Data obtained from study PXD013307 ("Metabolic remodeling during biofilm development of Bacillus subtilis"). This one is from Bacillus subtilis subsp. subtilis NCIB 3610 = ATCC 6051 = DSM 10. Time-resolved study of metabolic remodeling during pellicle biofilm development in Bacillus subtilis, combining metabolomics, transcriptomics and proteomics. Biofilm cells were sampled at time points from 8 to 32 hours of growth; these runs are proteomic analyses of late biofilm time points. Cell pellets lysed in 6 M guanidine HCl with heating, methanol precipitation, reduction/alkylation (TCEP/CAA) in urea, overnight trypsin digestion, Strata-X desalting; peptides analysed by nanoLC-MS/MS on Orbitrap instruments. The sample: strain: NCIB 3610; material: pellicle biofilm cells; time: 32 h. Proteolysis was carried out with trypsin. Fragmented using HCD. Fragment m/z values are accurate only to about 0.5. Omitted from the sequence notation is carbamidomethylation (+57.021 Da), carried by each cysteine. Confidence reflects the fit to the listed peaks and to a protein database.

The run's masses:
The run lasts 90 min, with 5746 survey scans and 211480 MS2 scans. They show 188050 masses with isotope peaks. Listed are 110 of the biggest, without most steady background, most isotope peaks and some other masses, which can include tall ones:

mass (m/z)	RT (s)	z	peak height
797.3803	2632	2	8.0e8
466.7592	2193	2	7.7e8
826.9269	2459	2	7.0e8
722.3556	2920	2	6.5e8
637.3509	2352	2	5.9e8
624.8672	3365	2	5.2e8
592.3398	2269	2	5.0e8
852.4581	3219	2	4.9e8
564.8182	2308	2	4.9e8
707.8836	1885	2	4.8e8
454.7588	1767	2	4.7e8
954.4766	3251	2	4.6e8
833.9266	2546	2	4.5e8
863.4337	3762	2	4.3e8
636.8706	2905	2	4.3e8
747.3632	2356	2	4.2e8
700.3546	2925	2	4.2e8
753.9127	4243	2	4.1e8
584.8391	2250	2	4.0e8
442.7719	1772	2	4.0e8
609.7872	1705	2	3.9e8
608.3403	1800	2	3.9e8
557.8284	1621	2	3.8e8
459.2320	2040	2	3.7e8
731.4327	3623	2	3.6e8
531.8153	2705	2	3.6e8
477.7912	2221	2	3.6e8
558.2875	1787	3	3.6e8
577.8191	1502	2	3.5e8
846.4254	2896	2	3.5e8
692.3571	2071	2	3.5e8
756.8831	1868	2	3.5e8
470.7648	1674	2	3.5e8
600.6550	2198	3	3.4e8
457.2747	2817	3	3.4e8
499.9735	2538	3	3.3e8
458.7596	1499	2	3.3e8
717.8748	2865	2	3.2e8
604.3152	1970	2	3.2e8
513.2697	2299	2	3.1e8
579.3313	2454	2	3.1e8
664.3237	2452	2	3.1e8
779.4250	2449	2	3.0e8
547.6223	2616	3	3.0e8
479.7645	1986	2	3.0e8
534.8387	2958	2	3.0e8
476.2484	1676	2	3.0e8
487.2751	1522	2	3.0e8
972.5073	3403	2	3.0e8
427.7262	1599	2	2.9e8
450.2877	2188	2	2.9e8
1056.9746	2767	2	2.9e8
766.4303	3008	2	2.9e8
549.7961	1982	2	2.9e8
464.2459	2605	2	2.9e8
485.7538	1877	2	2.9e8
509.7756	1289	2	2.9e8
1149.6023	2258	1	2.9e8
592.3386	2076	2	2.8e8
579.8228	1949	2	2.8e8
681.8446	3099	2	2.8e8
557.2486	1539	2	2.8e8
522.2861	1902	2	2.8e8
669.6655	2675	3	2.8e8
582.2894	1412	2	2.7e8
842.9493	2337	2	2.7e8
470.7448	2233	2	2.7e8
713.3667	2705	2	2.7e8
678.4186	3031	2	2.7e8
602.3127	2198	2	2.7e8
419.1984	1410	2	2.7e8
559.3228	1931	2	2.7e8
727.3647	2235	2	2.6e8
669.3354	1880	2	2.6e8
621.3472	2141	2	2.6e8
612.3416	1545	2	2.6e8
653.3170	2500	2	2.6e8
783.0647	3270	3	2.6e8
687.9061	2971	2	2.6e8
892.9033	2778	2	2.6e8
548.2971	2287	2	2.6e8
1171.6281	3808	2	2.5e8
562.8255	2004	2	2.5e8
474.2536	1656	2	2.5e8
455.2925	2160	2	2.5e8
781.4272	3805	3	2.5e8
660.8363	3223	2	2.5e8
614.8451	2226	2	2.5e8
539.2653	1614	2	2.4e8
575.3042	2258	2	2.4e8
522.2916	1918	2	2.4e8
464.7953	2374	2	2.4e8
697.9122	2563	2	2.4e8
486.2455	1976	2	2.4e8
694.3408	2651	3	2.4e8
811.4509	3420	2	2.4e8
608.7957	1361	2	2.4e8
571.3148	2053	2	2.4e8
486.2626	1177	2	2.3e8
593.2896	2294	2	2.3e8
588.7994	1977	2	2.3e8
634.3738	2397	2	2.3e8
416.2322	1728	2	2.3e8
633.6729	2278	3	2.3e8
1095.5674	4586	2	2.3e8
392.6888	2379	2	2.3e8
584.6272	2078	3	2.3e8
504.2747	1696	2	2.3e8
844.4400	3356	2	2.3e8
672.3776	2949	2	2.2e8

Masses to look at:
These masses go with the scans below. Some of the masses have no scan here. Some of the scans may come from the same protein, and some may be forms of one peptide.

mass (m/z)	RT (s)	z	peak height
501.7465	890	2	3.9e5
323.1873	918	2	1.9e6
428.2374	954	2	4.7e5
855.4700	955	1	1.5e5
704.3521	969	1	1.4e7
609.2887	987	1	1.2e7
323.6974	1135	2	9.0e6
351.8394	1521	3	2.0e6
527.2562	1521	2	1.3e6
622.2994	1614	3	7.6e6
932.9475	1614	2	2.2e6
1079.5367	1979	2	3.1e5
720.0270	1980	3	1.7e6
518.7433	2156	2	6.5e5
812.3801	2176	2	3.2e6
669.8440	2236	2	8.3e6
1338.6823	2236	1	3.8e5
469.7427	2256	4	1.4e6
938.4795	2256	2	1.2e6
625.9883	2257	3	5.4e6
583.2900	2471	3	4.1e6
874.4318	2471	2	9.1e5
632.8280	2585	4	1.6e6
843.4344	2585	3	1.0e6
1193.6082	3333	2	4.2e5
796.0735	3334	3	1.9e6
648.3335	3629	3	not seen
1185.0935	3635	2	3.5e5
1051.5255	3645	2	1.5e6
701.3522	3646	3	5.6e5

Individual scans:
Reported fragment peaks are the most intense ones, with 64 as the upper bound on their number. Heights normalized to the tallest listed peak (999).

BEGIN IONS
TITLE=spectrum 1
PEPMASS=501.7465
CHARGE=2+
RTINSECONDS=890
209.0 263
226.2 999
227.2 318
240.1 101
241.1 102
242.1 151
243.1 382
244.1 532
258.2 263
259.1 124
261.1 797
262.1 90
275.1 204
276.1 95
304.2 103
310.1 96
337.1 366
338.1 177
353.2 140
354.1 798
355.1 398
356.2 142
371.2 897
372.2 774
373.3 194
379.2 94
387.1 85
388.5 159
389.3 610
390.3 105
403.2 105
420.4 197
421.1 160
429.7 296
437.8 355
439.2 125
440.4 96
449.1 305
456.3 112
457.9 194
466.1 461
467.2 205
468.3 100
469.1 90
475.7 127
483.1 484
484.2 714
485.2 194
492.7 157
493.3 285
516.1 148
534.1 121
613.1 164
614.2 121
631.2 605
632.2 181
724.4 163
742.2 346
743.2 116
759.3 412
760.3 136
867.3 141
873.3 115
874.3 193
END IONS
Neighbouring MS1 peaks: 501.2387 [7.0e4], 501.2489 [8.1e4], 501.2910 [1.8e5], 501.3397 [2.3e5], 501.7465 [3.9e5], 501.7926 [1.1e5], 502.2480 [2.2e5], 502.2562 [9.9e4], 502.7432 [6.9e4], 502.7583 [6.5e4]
Possible sequences:
* ENQELQNK	0.99
Interpreted peaks: 371.2 -> y3-H2O | 354.1 -> b3-H2O | 261.1 -> y2 | 389.3 -> y3 | 631.2 -> y5 | 244.1 -> b2 | 759.3 -> y6 | 243.1 -> y2-H2O | 742.2 -> b6 | 632.2 -> y5 isotope | 724.4 -> b6-H2O | 492.7 -> precursor-H2O++ | 760.3 -> y6 isotope | 743.2 -> b6 isotope | 873.3 -> y7 | 390.3 -> y3 isotope

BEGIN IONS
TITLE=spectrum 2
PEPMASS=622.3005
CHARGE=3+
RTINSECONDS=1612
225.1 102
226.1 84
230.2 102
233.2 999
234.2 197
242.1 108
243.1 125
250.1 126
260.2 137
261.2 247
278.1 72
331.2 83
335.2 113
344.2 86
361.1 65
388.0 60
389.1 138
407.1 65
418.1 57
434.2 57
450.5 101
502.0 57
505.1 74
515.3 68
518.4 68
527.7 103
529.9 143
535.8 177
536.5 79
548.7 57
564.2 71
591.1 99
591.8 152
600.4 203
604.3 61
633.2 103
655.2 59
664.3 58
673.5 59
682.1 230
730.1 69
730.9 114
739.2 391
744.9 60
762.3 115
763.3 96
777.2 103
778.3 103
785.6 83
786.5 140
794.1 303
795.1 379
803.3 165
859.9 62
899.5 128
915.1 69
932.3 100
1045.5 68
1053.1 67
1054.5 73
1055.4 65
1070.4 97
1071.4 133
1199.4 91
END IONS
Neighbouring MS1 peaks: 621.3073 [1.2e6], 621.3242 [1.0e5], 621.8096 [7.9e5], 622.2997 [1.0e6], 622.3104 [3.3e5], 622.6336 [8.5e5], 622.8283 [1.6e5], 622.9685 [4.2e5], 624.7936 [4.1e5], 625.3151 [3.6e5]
Possible sequences:
* FLQNYEGNHEQSSALK	0.99
Interpreted peaks: 233.2 -> a2 | 739.2 -> y13++ | 795.1 -> b6 or b14-NH3++ | 261.2 -> b2 | 682.1 -> y12++ | 600.4 -> y11++ | 535.8 -> y10++ or y14+++ | 803.3 -> b14++ or y14++ | 389.1 -> b3 | 260.2 -> y2 | 899.5 -> y8 | 243.1 -> y2-NH3 or b2-H2O | 762.3 -> y7 | 242.1 -> y2-H2O | 633.2 -> y6 | 778.3 -> b6-NH3 | 777.2 -> b6-H2O | 450.5 -> y8++ | 1070.4 -> y10 | 1199.4 -> y11 | 331.2 -> y3 | 505.1 -> y5 | 361.1 -> a3 | 418.1 -> y4

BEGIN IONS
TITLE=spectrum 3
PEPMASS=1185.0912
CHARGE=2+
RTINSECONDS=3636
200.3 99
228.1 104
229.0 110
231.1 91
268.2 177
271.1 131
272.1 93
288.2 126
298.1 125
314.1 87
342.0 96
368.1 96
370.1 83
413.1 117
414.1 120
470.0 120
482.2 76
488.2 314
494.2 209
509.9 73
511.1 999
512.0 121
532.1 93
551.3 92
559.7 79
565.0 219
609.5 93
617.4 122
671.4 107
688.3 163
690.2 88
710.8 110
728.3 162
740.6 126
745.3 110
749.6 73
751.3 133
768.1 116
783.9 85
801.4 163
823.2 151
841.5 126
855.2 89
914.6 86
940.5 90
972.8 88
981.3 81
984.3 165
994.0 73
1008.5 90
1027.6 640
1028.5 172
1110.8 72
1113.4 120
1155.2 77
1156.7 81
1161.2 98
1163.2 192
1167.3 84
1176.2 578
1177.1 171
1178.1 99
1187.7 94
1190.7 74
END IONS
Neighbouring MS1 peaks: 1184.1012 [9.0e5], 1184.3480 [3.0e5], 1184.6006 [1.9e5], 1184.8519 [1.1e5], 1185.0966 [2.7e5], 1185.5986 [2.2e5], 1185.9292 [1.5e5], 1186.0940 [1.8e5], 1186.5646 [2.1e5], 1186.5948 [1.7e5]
Possible sequences:
* [-17.0265]-QRQDAWSEENDLLLAETVLR	0.99
Interpreted peaks: 511.1 -> b4 | 1027.6 -> y9 | 1176.2 -> precursor-H2O++ | 488.2 -> y4 | 494.2 -> b4-NH3 | 268.2 -> b2 | 1028.5 -> y9 isotope | 984.3 -> b8 | 801.4 -> y7 | 688.3 -> y6 | 751.3 -> b6-NH3 | 271.1 -> y2-NH3 | 288.2 -> y2 | 841.5 -> b14++ | 617.4 -> y5 | 512.0 -> b4 isotope | 1113.4 -> b9 | 368.1 -> a3 | 855.2 -> b7 | 914.6 -> y8 | 370.1 -> y3-NH3

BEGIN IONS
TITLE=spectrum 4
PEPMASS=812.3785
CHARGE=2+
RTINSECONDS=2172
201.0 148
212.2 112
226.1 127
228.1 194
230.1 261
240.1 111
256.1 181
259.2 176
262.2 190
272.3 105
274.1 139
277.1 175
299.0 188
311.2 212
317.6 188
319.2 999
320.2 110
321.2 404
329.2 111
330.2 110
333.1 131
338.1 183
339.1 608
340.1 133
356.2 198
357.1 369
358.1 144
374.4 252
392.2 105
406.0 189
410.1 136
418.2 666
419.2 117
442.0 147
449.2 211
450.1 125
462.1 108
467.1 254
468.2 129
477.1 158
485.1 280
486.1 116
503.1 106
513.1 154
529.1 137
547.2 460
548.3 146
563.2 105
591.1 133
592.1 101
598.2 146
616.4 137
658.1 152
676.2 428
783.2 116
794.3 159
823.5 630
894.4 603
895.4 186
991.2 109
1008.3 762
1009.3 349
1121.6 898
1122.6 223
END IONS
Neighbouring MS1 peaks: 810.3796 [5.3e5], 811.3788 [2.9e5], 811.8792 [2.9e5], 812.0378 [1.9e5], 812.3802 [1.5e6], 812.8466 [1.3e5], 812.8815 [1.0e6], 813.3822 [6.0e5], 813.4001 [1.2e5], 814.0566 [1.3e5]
Possible sequences:
* EGSTQLNAFEEVGDK	0.99
Interpreted peaks: 319.2 -> y3 | 1121.6 -> y10 | 1008.3 -> y9 | 418.2 -> y4 | 823.5 -> y7 | 894.4 -> y8 | 547.2 -> y5 | 676.2 -> y6 | 357.1 -> b4-H2O | 1009.3 -> y9 isotope | 485.1 -> b5-H2O | 1122.6 -> y10 isotope | 262.2 -> y2 | 895.4 -> y8 isotope | 256.1 -> b3-H2O | 548.3 -> y5 isotope | 598.2 -> b6-H2O | 274.1 -> b3 | 616.4 -> b6 | 419.2 -> y4 isotope | 503.1 -> b5

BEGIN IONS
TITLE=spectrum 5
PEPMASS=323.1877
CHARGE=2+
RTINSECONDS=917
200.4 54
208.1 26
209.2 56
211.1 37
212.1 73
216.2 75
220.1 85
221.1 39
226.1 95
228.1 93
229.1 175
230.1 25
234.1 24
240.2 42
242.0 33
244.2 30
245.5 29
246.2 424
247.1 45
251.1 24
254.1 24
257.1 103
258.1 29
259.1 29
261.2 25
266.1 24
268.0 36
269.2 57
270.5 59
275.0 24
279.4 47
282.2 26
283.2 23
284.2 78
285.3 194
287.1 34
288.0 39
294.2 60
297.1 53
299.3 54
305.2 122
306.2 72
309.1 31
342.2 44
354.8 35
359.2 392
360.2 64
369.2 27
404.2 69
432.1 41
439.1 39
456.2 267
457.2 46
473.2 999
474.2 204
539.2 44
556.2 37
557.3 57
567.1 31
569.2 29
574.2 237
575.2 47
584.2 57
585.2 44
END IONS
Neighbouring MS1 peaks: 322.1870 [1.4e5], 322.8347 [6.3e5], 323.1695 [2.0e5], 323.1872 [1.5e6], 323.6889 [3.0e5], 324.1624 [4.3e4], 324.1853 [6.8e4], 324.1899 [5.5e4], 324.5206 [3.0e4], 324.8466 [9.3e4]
Possible sequences: none found

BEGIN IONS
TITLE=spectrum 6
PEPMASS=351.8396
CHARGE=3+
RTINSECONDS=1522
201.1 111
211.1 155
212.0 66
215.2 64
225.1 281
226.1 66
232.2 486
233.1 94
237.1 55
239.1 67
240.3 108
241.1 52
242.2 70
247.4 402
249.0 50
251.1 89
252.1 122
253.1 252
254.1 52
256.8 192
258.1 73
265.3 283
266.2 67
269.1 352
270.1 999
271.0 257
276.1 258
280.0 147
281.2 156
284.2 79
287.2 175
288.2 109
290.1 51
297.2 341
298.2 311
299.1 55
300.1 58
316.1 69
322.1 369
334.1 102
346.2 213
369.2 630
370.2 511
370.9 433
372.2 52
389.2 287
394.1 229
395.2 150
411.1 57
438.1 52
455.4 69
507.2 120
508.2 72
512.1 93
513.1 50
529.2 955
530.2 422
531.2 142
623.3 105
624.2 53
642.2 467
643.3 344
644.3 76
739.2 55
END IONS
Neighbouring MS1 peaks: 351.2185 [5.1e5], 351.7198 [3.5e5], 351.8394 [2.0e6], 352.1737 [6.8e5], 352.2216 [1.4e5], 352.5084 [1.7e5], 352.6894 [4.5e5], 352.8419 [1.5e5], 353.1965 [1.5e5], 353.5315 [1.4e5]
Possible sequences:
* QWPLCHGR	0.99
Interpreted peaks: 529.2 -> y4 | 369.2 -> y3 | 232.2 -> y2 | 642.2 -> y5 | 530.2 -> y4 isotope | 247.4 -> y6+++ | 322.1 -> y5++ | 265.3 -> y4++ | 394.1 -> b3-H2O | 346.2 -> precursor-H2O+++ | 287.2 -> a2 | 507.2 -> b4-H2O | 334.1 -> b5-H2O++ | 739.2 -> y6

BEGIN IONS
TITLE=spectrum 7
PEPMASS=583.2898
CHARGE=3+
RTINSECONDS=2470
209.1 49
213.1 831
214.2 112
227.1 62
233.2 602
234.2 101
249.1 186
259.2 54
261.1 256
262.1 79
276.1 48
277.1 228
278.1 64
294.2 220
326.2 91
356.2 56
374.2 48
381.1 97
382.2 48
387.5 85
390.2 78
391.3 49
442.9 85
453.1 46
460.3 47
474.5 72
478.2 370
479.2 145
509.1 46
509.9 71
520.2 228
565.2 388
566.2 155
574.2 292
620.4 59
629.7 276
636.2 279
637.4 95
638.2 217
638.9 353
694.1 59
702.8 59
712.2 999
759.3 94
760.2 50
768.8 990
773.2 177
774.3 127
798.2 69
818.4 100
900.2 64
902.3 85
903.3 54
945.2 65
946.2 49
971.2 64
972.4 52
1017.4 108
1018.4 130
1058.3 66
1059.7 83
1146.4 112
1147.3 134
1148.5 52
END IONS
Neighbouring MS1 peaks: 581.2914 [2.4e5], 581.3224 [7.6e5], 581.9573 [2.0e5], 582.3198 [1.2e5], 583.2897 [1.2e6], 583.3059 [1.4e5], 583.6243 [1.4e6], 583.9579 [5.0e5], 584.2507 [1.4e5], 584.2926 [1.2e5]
Possible sequences:
* LVLFEEDEHASPSFK	0.99
Interpreted peaks: 712.2 -> y12++ | 768.8 -> y13++ | 213.1 -> b2 | 565.2 -> y5 | 478.2 -> y4 | 574.2 -> y10++ | 636.2 -> y6 | 277.1 -> y2-NH3 | 294.2 -> y2 | 638.2 -> y11++ | 773.2 -> y7 | 566.2 -> y5 isotope | 479.2 -> y4 isotope | 1146.4 -> y10 | 1017.4 -> y9 | 818.4 -> y14++ or a7 | 381.1 -> y3 | 637.4 -> y6 isotope | 759.3 -> y13-H2O++ | 326.2 -> b3 | 902.3 -> y8 | 387.5 -> y7++ | 702.8 -> y12-H2O++ | 903.3 -> y8 isotope | 276.1 -> y2-H2O | 460.3 -> y4-H2O | 509.1 -> y9++

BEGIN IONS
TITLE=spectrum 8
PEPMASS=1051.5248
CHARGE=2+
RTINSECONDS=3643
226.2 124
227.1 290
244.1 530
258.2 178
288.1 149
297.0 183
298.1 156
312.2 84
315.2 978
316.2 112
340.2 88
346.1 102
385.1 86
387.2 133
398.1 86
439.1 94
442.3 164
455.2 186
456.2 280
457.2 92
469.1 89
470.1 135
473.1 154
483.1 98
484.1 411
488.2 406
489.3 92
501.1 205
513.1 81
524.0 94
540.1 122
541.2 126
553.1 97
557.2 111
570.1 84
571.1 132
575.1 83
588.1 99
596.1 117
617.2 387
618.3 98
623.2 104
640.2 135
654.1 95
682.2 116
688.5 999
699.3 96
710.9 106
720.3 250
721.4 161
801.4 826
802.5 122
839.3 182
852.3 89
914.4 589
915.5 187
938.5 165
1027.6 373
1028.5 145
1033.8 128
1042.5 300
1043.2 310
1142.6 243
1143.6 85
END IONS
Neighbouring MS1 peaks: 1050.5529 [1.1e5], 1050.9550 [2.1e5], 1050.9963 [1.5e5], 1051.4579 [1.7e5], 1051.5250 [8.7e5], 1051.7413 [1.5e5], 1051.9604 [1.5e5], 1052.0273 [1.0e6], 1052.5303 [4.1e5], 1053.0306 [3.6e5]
Relative to scan 3, this peptide measures about 267.13 Da lighter. Recurring here: that scan's y2, y4, y5, y6, y7, y8 and y9. Moved by the same mass: scan 3's b4 to 244.1 (b2 here), b7 to 588.1 (b5 here).
Possible sequences:
* QDAWSEENDLLLAETVLR	0.99
Interpreted peaks: 688.5 -> y6 | 315.2 -> b3 | 801.4 -> y7 | 914.4 -> y8 | 244.1 -> b2 | 484.1 -> b4-NH3 | 488.2 -> y4 | 617.2 -> y5 | 1027.6 -> y9 | 1042.5 -> precursor-H2O++ | 1142.6 -> y10 | 501.1 -> b4 | 915.5 -> y8 isotope | 297.0 -> b3-H2O | 473.1 -> a4 | 288.1 -> y2 | 1028.5 -> y9 isotope | 387.2 -> y3 | 571.1 -> b5-NH3 | 802.5 -> y7 isotope | 588.1 -> b5 | 483.1 -> b4-H2O | 618.3 -> y5 isotope | 699.3 -> b6-H2O | 489.3 -> y4 isotope | 1143.6 -> y10 isotope | 570.1 -> b5-H2O

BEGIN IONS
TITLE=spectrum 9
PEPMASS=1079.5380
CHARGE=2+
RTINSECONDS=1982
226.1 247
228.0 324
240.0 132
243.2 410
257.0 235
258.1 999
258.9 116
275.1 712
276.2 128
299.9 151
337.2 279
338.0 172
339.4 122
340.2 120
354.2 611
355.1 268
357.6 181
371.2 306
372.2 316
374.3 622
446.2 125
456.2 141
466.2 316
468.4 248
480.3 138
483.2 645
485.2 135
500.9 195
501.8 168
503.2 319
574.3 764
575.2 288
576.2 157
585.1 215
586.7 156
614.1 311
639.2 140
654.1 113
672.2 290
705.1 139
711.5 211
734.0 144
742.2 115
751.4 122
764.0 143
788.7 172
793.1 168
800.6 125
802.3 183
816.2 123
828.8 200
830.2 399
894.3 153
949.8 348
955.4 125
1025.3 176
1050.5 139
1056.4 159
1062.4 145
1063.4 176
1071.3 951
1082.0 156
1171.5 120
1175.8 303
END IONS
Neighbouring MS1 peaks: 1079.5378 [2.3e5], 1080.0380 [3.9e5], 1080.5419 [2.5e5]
Possible sequences:
* ENQELQNKTEQLEAEVQK	0.99
Interpreted peaks: 258.1 -> y2-NH3 | 574.3 -> y5 | 275.1 -> y2 | 483.2 -> b4-H2O | 374.3 -> y3 | 354.2 -> b3-H2O | 503.2 -> y4 | 372.2 -> b3 | 575.2 -> y5 isotope | 226.1 -> b2-H2O | 257.0 -> y2-H2O | 1056.4 -> y9-NH3 | 742.2 -> b6

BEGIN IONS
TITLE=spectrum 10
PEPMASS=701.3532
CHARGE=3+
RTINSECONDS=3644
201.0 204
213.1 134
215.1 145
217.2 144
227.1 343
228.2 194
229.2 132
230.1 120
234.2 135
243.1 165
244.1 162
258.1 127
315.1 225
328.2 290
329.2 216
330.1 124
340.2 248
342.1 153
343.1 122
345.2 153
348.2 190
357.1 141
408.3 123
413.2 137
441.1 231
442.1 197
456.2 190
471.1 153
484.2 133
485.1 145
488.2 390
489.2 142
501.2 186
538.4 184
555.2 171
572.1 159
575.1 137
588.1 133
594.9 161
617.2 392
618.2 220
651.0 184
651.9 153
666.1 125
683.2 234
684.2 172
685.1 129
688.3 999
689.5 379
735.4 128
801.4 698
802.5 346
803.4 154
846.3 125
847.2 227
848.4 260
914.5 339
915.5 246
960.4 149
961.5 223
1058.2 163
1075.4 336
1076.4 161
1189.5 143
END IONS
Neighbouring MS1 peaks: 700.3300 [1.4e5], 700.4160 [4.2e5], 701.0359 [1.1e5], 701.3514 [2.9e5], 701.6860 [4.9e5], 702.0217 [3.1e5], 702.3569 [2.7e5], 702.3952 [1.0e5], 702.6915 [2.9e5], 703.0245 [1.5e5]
Same neutral mass as scan 8, at another charge and at about the same time. Shared peaks include that scan's b3, b4, b5, y4, y5, y6 and y8.
Possible sequences:
* QDAWSEENDLLLAETVLR	0.99
Interpreted peaks: 688.3 -> y6 | 801.4 -> y7 or y14++ | 617.2 -> y5 | 488.2 -> y4 | 689.5 -> y6 isotope | 227.1 -> b2-NH3 | 914.5 -> y8 | 1075.4 -> b9 | 915.5 -> y8 isotope | 315.1 -> b3 | 501.2 -> b4 | 538.4 -> b9++ | 594.9 -> b10++ | 1076.4 -> b9 isotope | 572.1 -> y10++ | 960.4 -> b8 | 489.2 -> y4 isotope | 588.1 -> b5 | 484.2 -> b4-NH3 | 846.3 -> b7

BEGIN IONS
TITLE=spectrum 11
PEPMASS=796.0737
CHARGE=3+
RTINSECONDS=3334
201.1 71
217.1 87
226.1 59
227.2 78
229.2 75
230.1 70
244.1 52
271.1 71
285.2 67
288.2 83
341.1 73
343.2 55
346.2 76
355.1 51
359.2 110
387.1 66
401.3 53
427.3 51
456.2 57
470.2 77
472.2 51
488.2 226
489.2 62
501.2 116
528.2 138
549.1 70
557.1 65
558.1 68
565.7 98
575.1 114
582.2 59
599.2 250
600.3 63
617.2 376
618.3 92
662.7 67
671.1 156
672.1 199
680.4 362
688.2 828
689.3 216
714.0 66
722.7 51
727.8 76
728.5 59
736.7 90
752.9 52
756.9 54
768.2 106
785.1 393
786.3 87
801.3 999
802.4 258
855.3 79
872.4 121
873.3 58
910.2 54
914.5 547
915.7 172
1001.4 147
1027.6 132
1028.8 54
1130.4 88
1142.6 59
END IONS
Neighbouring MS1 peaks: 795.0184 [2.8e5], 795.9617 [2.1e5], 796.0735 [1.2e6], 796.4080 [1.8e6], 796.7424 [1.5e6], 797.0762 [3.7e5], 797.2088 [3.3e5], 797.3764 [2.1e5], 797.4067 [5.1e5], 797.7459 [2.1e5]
Against scan 3, this peptide measures about 17.03 Da heavier. The peaks in common include that scan's y2, y4, y5, y6, y8 and y9. Moved by the same mass: that scan's b2 to 285.2, b4 to 528.2, b7 to 872.4, b8 to 1001.4, b9 to 1130.4.
Possible sequences:
* QRQDAWSEENDLLLAETVLR	0.99
Interpreted peaks: 801.3 -> y7 or y14++ | 688.2 -> y6 | 914.5 -> y8 | 617.2 -> y5 | 680.4 -> b11++ | 599.2 -> b5 | 488.2 -> y4 | 689.3 -> y6 isotope | 671.1 -> b11-H2O++ or y6-NH3 | 1001.4 -> b8 | 528.2 -> b4 | 1027.6 -> y9 | 872.4 -> b7 | 501.2 -> b8++ | 768.2 -> b6-NH3 | 565.7 -> b9++ | 618.3 -> y5 isotope | 736.7 -> b12++ | 1130.4 -> b9 | 288.2 -> y2 | 855.3 -> b7-NH3 | 470.2 -> y4-H2O | 271.1 -> y2-NH3 | 285.2 -> b2 | 387.1 -> y3 | 489.2 -> y4 isotope | 582.2 -> b5-NH3 | 1142.6 -> y10 | 873.3 -> b7 isotope | 401.3 -> y7++

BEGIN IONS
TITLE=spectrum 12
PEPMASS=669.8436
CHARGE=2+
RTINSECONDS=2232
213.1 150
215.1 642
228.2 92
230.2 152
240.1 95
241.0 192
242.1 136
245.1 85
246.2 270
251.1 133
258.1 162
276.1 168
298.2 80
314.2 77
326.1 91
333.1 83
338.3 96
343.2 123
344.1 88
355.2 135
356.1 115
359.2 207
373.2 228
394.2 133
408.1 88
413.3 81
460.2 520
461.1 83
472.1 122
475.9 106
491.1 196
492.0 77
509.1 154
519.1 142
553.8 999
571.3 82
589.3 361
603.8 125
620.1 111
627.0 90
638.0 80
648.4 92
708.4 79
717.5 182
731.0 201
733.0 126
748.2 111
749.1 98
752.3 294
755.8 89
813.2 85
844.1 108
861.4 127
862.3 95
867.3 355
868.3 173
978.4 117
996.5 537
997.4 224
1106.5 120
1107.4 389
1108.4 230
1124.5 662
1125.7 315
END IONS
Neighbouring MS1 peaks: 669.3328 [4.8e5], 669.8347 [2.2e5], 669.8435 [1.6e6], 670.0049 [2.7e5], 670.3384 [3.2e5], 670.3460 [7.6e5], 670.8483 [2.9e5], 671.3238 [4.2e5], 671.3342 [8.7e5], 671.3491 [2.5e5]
Possible sequences:
* TIQEDYETLVK	0.99
Interpreted peaks: 553.8 -> y9-H2O++ | 1124.5 -> y9 | 215.1 -> b2 | 996.5 -> y8 | 460.2 -> y4 | 1107.4 -> y9-NH3 | 589.3 -> y5 | 867.3 -> y7 | 1125.7 -> y9 isotope | 752.3 -> y6 | 246.2 -> y2 | 1108.4 -> y9-NH3 isotope | 997.4 -> y8 isotope | 359.2 -> y3 | 868.3 -> y7 isotope | 861.4 -> b7-H2O | 343.2 -> b3 | 472.1 -> b4 | 1106.5 -> y9-H2O | 978.4 -> y8-H2O | 326.1 -> b3-NH3 | 461.1 -> y4 isotope | 571.3 -> y5-H2O

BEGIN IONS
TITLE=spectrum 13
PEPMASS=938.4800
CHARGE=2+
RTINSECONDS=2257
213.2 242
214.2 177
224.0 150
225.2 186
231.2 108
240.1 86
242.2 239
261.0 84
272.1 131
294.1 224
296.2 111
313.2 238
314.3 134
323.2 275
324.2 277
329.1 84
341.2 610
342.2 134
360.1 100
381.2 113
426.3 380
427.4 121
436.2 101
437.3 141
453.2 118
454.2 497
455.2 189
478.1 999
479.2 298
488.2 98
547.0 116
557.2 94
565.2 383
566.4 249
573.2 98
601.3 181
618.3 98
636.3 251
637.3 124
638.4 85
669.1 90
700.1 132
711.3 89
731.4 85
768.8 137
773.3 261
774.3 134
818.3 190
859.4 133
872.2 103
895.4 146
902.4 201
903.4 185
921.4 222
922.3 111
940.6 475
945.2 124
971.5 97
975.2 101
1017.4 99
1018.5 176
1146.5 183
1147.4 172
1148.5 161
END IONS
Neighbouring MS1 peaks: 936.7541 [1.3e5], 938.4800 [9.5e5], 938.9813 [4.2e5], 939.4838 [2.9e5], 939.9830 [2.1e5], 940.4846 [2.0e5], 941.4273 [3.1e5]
Compared with scan 7, this peptide measures about 128.10 Da heavier. The peaks in common include scan 7's y3, y4, y5, y6, y7, y8, y9 and y10. Shifted by that mass: scan 7's b2 to 341.2 (b3 here), b3 to 454.2 (b4 here).
Possible sequences:
* KLVLFEEDEHASPSFK	0.99
Interpreted peaks: 478.1 -> y4 | 341.2 -> b3 | 454.2 -> b4 | 565.2 -> y5 | 426.3 -> a4 | 479.2 -> y4 isotope | 324.2 -> b3-NH3 | 323.2 -> b3-H2O | 773.3 -> y7 | 636.3 -> y6 | 242.2 -> b2 | 313.2 -> a3 | 294.1 -> y2 | 902.4 -> y8 | 455.2 -> b4 isotope | 225.2 -> b2-NH3 | 1146.5 -> y10 | 601.3 -> b5 | 224.0 -> b2-H2O | 437.3 -> b4-NH3 | 774.3 -> y7 isotope | 859.4 -> b7 | 637.3 -> y6 isotope | 381.2 -> y3 | 436.2 -> b4-H2O | 1017.4 -> y9 | 618.3 -> y6-H2O

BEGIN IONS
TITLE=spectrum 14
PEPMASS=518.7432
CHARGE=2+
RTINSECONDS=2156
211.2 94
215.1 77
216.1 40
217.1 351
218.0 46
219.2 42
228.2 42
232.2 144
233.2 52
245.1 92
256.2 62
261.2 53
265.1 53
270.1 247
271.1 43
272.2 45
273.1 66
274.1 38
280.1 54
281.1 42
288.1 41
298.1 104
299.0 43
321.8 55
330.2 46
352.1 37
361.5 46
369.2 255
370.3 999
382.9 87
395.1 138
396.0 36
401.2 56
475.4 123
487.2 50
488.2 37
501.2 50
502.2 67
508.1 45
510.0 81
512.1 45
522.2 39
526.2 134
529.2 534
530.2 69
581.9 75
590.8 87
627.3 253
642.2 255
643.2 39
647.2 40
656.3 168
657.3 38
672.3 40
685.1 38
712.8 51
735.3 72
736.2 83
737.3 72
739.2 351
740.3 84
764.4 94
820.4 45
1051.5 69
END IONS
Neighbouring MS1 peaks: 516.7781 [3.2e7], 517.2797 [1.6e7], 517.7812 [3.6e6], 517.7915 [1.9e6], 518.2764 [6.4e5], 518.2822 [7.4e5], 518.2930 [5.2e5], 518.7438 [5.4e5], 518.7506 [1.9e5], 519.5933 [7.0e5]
Relative to scan 6, this peptide measures about 17.03 Da lighter. Recurring here: scan 6's y2, y3, y4, y4++, y5 and y6.
Possible sequences:
* [-17.0265]-QWPLCHGR	0.99
Interpreted peaks: 370.3 -> y6++ | 529.2 -> y4 | 739.2 -> y6 | 369.2 -> y3 | 642.2 -> y5 | 270.1 -> a2 | 232.2 -> y2 | 395.1 -> b3 | 298.1 -> b2 | 740.3 -> y6 isotope | 510.0 -> precursor-H2O++ | 215.1 -> y2-NH3 | 530.2 -> y4 isotope | 280.1 -> b2-H2O | 265.1 -> y4++ | 512.1 -> y4-NH3 | 643.2 -> y5 isotope | 352.1 -> y3-NH3 | 396.0 -> b3 isotope

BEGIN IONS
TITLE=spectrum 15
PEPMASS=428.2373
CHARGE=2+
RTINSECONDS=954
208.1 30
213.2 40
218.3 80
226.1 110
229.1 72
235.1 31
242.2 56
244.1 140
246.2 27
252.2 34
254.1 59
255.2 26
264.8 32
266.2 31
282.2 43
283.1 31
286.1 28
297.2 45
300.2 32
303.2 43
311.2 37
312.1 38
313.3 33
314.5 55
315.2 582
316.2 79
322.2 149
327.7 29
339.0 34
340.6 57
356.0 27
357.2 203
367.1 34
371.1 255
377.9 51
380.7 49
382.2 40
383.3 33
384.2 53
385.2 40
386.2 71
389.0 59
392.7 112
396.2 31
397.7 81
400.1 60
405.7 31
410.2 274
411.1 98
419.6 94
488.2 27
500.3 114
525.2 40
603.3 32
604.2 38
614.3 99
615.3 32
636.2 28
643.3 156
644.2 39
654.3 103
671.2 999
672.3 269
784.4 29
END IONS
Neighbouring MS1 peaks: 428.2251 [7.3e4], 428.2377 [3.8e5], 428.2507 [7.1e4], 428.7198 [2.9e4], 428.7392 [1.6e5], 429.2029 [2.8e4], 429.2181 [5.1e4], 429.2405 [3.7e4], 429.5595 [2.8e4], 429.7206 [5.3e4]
Possible sequences:
* ALGNGQPAK	0.99
Interpreted peaks: 671.2 -> y7 | 315.2 -> y3 | 672.3 -> y7 isotope | 500.3 -> y5 | 392.7 -> y8++ | 654.3 -> y7-NH3 | 614.3 -> y6 | 242.2 -> b3 | 297.2 -> y3-H2O | 615.3 -> y6 isotope | 396.2 -> b5-NH3 | 784.4 -> y8

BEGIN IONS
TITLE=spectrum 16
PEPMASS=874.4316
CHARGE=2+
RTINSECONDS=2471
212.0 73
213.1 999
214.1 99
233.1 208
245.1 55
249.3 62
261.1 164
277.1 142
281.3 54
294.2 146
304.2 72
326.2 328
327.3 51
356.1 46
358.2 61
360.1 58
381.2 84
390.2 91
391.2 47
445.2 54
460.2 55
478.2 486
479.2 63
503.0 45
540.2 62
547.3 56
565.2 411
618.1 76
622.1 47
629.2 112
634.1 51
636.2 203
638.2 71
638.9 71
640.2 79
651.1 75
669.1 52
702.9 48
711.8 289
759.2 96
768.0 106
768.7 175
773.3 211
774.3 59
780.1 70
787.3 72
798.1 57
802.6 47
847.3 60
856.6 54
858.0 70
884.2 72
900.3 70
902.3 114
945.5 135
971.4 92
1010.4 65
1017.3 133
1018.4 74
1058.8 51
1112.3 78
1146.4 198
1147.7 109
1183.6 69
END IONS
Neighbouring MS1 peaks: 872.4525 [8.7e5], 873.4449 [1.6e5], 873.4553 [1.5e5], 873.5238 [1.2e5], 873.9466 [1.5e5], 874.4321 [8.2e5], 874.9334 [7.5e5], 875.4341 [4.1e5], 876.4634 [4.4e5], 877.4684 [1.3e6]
The same neutral mass as scan 7, in a different charge state and at about the same time. The peaks in common include that scan's y5, y6, y7, y8, y9, y10, y11++ and y12++.
Possible sequences:
* LVLFEEDEHASPSFK	0.99
Interpreted peaks: 213.1 -> b2 | 478.2 -> y4 | 565.2 -> y5 | 326.2 -> b3 | 711.8 -> y12++ | 773.3 -> y7 | 636.2 -> y6 | 1146.4 -> y10 | 294.2 -> y2 | 277.1 -> y2-NH3 | 1017.3 -> y9 | 902.3 -> y8 | 629.2 -> y11-H2O++ | 759.2 -> y13-H2O++ | 381.2 -> y3 | 1112.3 -> b9 | 1018.4 -> y9 isotope | 638.2 -> y11++ | 1183.6 -> b10 | 479.2 -> y4 isotope | 774.3 -> y7 isotope | 547.3 -> y5-H2O | 460.2 -> y4-H2O | 445.2 -> a4

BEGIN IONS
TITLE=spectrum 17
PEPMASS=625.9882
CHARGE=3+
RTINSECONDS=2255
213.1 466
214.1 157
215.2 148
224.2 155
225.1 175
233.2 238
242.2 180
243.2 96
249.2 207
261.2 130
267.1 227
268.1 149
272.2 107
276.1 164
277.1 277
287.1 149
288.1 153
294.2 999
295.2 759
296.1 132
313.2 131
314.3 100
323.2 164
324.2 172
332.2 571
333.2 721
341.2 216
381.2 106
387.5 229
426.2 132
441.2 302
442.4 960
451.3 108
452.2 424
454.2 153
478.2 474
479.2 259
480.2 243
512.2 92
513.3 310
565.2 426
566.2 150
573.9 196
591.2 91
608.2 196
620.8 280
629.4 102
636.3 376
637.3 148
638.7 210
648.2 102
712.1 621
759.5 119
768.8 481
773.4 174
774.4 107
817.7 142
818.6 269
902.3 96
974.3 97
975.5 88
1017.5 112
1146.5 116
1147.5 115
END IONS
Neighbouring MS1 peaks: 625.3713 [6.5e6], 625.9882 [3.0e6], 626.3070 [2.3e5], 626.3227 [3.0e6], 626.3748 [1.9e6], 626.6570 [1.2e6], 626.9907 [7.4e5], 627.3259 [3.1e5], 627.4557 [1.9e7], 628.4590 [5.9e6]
Same neutral mass as scan 13, in a different charge state and at about the same time. Shared peaks include scan 13's y3, y4, y5, y6, y7, y8, y9 and y10.
Possible sequences:
* KLVLFEEDEHASPSFK	0.99
Interpreted peaks: 294.2 -> y2 | 712.1 -> y12++ | 768.8 -> y13++ | 478.2 -> y4 | 565.2 -> y5 | 452.2 -> y8++ | 636.3 -> y6 | 620.8 -> b10++ | 341.2 -> b3 | 573.9 -> y10++ | 242.2 -> b2 | 225.1 -> b2-NH3 | 773.4 -> y7 | 324.2 -> b3-NH3 | 323.2 -> b3-H2O | 276.1 -> y2-H2O | 224.2 -> b2-H2O | 566.2 -> y5 isotope | 637.3 -> y6 isotope | 817.7 -> y14++ | 313.2 -> a3 | 1146.5 -> y10 | 1017.5 -> y9 | 774.4 -> y7 isotope | 381.2 -> y3 | 902.3 -> y8

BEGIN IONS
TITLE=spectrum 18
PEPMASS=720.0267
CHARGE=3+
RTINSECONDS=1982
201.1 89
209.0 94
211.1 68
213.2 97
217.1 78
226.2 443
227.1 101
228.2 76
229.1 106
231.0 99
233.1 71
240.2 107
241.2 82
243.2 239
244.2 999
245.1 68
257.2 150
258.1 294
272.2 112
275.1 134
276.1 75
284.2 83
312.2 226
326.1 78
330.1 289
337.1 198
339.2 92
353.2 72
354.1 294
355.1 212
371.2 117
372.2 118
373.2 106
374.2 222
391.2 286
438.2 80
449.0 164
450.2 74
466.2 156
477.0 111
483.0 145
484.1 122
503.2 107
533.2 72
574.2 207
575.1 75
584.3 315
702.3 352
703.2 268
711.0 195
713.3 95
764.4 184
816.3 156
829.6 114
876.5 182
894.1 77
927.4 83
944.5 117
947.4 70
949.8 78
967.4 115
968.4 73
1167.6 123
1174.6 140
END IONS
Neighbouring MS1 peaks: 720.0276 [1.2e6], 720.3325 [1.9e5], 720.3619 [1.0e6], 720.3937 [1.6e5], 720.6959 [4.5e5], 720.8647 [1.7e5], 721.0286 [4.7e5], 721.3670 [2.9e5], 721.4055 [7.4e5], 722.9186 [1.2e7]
Same neutral mass as scan 9, in a different charge state and at about the same time. Recurring here: scan 9's b3, y2, y3, y4 and y5.
Possible sequences:
* ENQELQNKTEQLEAEVQK	0.99
Interpreted peaks: 244.2 -> b2 | 226.2 -> b2-H2O | 258.1 -> y2-NH3 | 354.1 -> b3-H2O | 374.2 -> y3 | 574.2 -> y5 | 816.3 -> y7 | 1174.6 -> y10 | 275.1 -> y2 | 372.2 -> b3 | 944.5 -> y8 | 967.4 -> b8-NH3 | 829.6 -> y14++ | 503.2 -> y4 | 927.4 -> y8-NH3 | 894.1 -> y15++ | 575.1 -> y5 isotope | 968.4 -> b8-NH3 isotope

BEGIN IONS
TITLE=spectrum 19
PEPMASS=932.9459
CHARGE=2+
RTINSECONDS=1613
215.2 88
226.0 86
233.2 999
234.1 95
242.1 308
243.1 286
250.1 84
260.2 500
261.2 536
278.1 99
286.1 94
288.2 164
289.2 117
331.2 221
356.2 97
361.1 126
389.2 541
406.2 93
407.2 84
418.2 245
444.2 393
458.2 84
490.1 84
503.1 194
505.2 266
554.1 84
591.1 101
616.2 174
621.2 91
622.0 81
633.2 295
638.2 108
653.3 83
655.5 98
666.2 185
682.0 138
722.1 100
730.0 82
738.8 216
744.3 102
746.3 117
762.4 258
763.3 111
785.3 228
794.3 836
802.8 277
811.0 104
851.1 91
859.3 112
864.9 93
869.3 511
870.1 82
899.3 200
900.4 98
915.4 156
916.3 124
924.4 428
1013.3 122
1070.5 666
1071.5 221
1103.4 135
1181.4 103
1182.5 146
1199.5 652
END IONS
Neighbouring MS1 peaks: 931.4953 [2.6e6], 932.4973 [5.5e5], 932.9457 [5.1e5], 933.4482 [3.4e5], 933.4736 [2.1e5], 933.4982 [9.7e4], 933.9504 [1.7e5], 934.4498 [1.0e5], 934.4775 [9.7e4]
Same neutral mass as scan 2, in a different charge state and at about the same time. Recurring here: that scan's y4, y5, y6, y7, y8, y10, y11 and y13++.
Possible sequences:
* FLQNYEGNHEQSSALK	0.99
Interpreted peaks: 233.2 -> a2 | 1070.5 -> y10 | 1199.5 -> y11 | 389.2 -> b3 | 261.2 -> b2 | 260.2 -> y2 | 242.1 -> y2-H2O | 633.2 -> y6 | 802.8 -> y14++ | 505.2 -> y5 | 762.4 -> y7 | 418.2 -> y4 | 331.2 -> y3 | 1071.5 -> y10 isotope | 738.8 -> y13++ | 899.3 -> y8 | 503.1 -> b4 | 666.2 -> b5 | 1182.5 -> y11-NH3 | 1103.4 -> b9 | 361.1 -> a3 | 1013.3 -> y9 | 859.3 -> y15++ | 763.3 -> y7 isotope | 638.2 -> a5 | 744.3 -> y7-H2O | 900.4 -> y8 isotope

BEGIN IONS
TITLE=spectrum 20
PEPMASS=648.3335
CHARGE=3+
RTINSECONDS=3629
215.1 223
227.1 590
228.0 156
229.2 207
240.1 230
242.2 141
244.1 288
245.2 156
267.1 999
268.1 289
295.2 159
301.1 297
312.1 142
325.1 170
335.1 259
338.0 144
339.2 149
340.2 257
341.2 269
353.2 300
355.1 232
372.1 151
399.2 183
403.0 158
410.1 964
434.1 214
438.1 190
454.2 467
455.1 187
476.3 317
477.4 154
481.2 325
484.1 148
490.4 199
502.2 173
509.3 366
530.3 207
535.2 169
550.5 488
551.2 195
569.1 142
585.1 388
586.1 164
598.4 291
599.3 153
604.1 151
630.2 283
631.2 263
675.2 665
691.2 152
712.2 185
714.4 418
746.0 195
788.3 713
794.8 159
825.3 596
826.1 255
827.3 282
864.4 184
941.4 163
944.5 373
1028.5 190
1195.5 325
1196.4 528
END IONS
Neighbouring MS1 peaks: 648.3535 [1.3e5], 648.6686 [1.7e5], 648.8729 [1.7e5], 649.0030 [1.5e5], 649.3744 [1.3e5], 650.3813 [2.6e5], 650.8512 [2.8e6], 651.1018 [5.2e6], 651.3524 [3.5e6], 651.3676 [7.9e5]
Possible sequences:
* FFPELNPASIIEWSHR	0.99
Interpreted peaks: 267.1 -> a2 | 825.3 -> y14++ | 714.4 -> y5 | 585.1 -> y4 | 1195.5 -> y10 | 598.4 -> y10++ | 827.3 -> y6 | 712.2 -> y12++ | 399.2 -> y3 | 502.2 -> b9++ | 586.1 -> y4 isotope | 312.1 -> y2

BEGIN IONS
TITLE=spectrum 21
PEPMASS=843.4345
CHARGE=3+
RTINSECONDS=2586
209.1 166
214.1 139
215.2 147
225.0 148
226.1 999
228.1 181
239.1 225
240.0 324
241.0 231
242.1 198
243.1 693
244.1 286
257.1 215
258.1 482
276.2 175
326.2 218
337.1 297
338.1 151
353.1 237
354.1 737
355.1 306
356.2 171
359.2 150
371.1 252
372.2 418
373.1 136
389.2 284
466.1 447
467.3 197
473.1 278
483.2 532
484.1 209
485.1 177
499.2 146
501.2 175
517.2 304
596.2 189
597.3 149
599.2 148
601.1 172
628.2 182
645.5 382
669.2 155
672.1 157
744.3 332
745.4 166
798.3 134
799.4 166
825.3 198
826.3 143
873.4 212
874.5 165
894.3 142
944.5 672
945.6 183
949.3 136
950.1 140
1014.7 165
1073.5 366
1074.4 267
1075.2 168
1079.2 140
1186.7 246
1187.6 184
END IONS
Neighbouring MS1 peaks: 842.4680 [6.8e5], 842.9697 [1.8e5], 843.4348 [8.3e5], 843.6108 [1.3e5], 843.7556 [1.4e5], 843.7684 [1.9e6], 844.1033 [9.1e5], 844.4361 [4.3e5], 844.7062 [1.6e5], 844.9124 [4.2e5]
Compared with scan 9, this peptide measures about 370.22 Da heavier. Shared peaks include scan 9's b3. Shifted by that mass: that scan's y2 to 645.5 (y5 here), y3 to 744.3 (y6 here), y4 to 873.4 (y7 here), y5 to 944.5 (y8 here).
Possible sequences:
* ENQELQNKTEQLEAEVQKLEK	0.99
Interpreted peaks: 226.1 -> b2-H2O | 354.1 -> b3-H2O | 944.5 -> y8 | 483.2 -> b4-H2O | 258.1 -> y2-H2O | 372.2 -> b3 | 645.5 -> y5 | 1073.5 -> y9 | 744.3 -> y6 | 517.2 -> y4 | 389.2 -> y3 | 1074.4 -> y9 isotope | 1186.7 -> y10 | 873.4 -> y7 | 1187.6 -> y10 isotope | 945.6 -> y8 isotope | 501.2 -> b4 | 276.2 -> y2 | 745.4 -> y6 isotope | 1014.7 -> y17++ | 672.1 -> b11++ | 894.3 -> y15++ | 1079.2 -> y18++ | 373.1 -> b3 isotope

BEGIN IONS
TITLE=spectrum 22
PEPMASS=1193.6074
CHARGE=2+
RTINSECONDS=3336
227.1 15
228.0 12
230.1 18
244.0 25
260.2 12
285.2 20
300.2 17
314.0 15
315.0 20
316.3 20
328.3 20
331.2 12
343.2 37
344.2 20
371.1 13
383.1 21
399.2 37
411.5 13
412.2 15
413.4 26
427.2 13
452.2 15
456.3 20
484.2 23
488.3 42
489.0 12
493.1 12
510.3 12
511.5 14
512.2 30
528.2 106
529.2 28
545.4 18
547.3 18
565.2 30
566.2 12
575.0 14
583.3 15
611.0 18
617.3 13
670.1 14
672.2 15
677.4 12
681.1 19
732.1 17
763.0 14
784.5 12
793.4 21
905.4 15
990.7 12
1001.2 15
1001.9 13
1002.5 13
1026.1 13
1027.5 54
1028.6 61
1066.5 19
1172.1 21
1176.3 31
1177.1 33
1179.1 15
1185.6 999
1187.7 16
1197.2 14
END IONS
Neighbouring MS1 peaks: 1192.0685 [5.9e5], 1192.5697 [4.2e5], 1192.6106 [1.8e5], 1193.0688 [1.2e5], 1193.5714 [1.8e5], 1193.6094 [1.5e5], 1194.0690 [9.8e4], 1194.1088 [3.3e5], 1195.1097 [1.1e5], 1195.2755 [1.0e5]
The same neutral mass as scan 11, in a different charge state and at about the same time. Recurring here: that scan's b2, b4, y4 and y9.
Possible sequences:
* QRQDAWSEENDLLLAETVLR	0.90
Interpreted peaks: 528.2 -> b4 | 1027.5 -> y9 | 488.3 -> y4 | 529.2 -> b4 isotope | 413.4 -> b3 | 285.2 -> b2

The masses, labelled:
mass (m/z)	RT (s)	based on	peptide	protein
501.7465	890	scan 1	ENQELQNK	rsfA
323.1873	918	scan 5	no label	-
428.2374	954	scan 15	ALGNGQPAK	rsfA
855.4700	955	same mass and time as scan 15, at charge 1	ALGNGQPAK	rsfA
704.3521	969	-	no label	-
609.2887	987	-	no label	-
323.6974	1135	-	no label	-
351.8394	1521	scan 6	QWPLCHGR	ctaA
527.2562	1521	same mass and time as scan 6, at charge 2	QWPLCHGR	ctaA
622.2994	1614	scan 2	FLQNYEGNHEQSSALK	rsfA
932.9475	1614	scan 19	FLQNYEGNHEQSSALK	rsfA
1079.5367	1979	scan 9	ENQELQNKTEQLEAEVQK	rsfA
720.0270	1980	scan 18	ENQELQNKTEQLEAEVQK	rsfA
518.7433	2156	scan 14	[-17.0265]-QWPLCHGR	ctaA
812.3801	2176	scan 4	EGSTQLNAFEEVGDK	rsfA
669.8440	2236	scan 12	TIQEDYETLVK	rsfA
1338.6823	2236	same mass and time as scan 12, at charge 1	TIQEDYETLVK	rsfA
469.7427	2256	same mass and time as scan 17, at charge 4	KLVLFEEDEHASPSFK	rsfA
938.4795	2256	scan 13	KLVLFEEDEHASPSFK	rsfA
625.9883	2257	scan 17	KLVLFEEDEHASPSFK	rsfA
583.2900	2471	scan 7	LVLFEEDEHASPSFK	rsfA
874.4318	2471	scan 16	LVLFEEDEHASPSFK	rsfA
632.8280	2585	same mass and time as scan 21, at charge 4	ENQELQNKTEQLEAEVQKLEK	rsfA
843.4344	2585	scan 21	ENQELQNKTEQLEAEVQKLEK	rsfA
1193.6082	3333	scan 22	QRQDAWSEENDLLLAETVLR	rsfA
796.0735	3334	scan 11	QRQDAWSEENDLLLAETVLR	rsfA
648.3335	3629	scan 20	FFPELNPASIIEWSHR	ctaA
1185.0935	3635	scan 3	[-17.0265]-QRQDAWSEENDLLLAETVLR	rsfA
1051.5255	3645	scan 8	QDAWSEENDLLLAETVLR	rsfA
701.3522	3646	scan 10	QDAWSEENDLLLAETVLR	rsfA

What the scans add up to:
- Scans 1, 2, 3, 4, 7, 8, 9, 10, 11, 12, 13, 15, 16, 17, 18, 19, 21 and 22: 11 peptides of Prespore-specific transcriptional regulator RsfA (rsfA, P39650). These scans cover residues 4-23, 27-41, 78-86, 166-181, 190-210, 214-224 and 231-246 of its 258 residues.
- Scans 6, 14 and 20: 2 peptides of Heme A synthase (ctaA, P12946). These scans cover residues 38-61 of its 306 residues.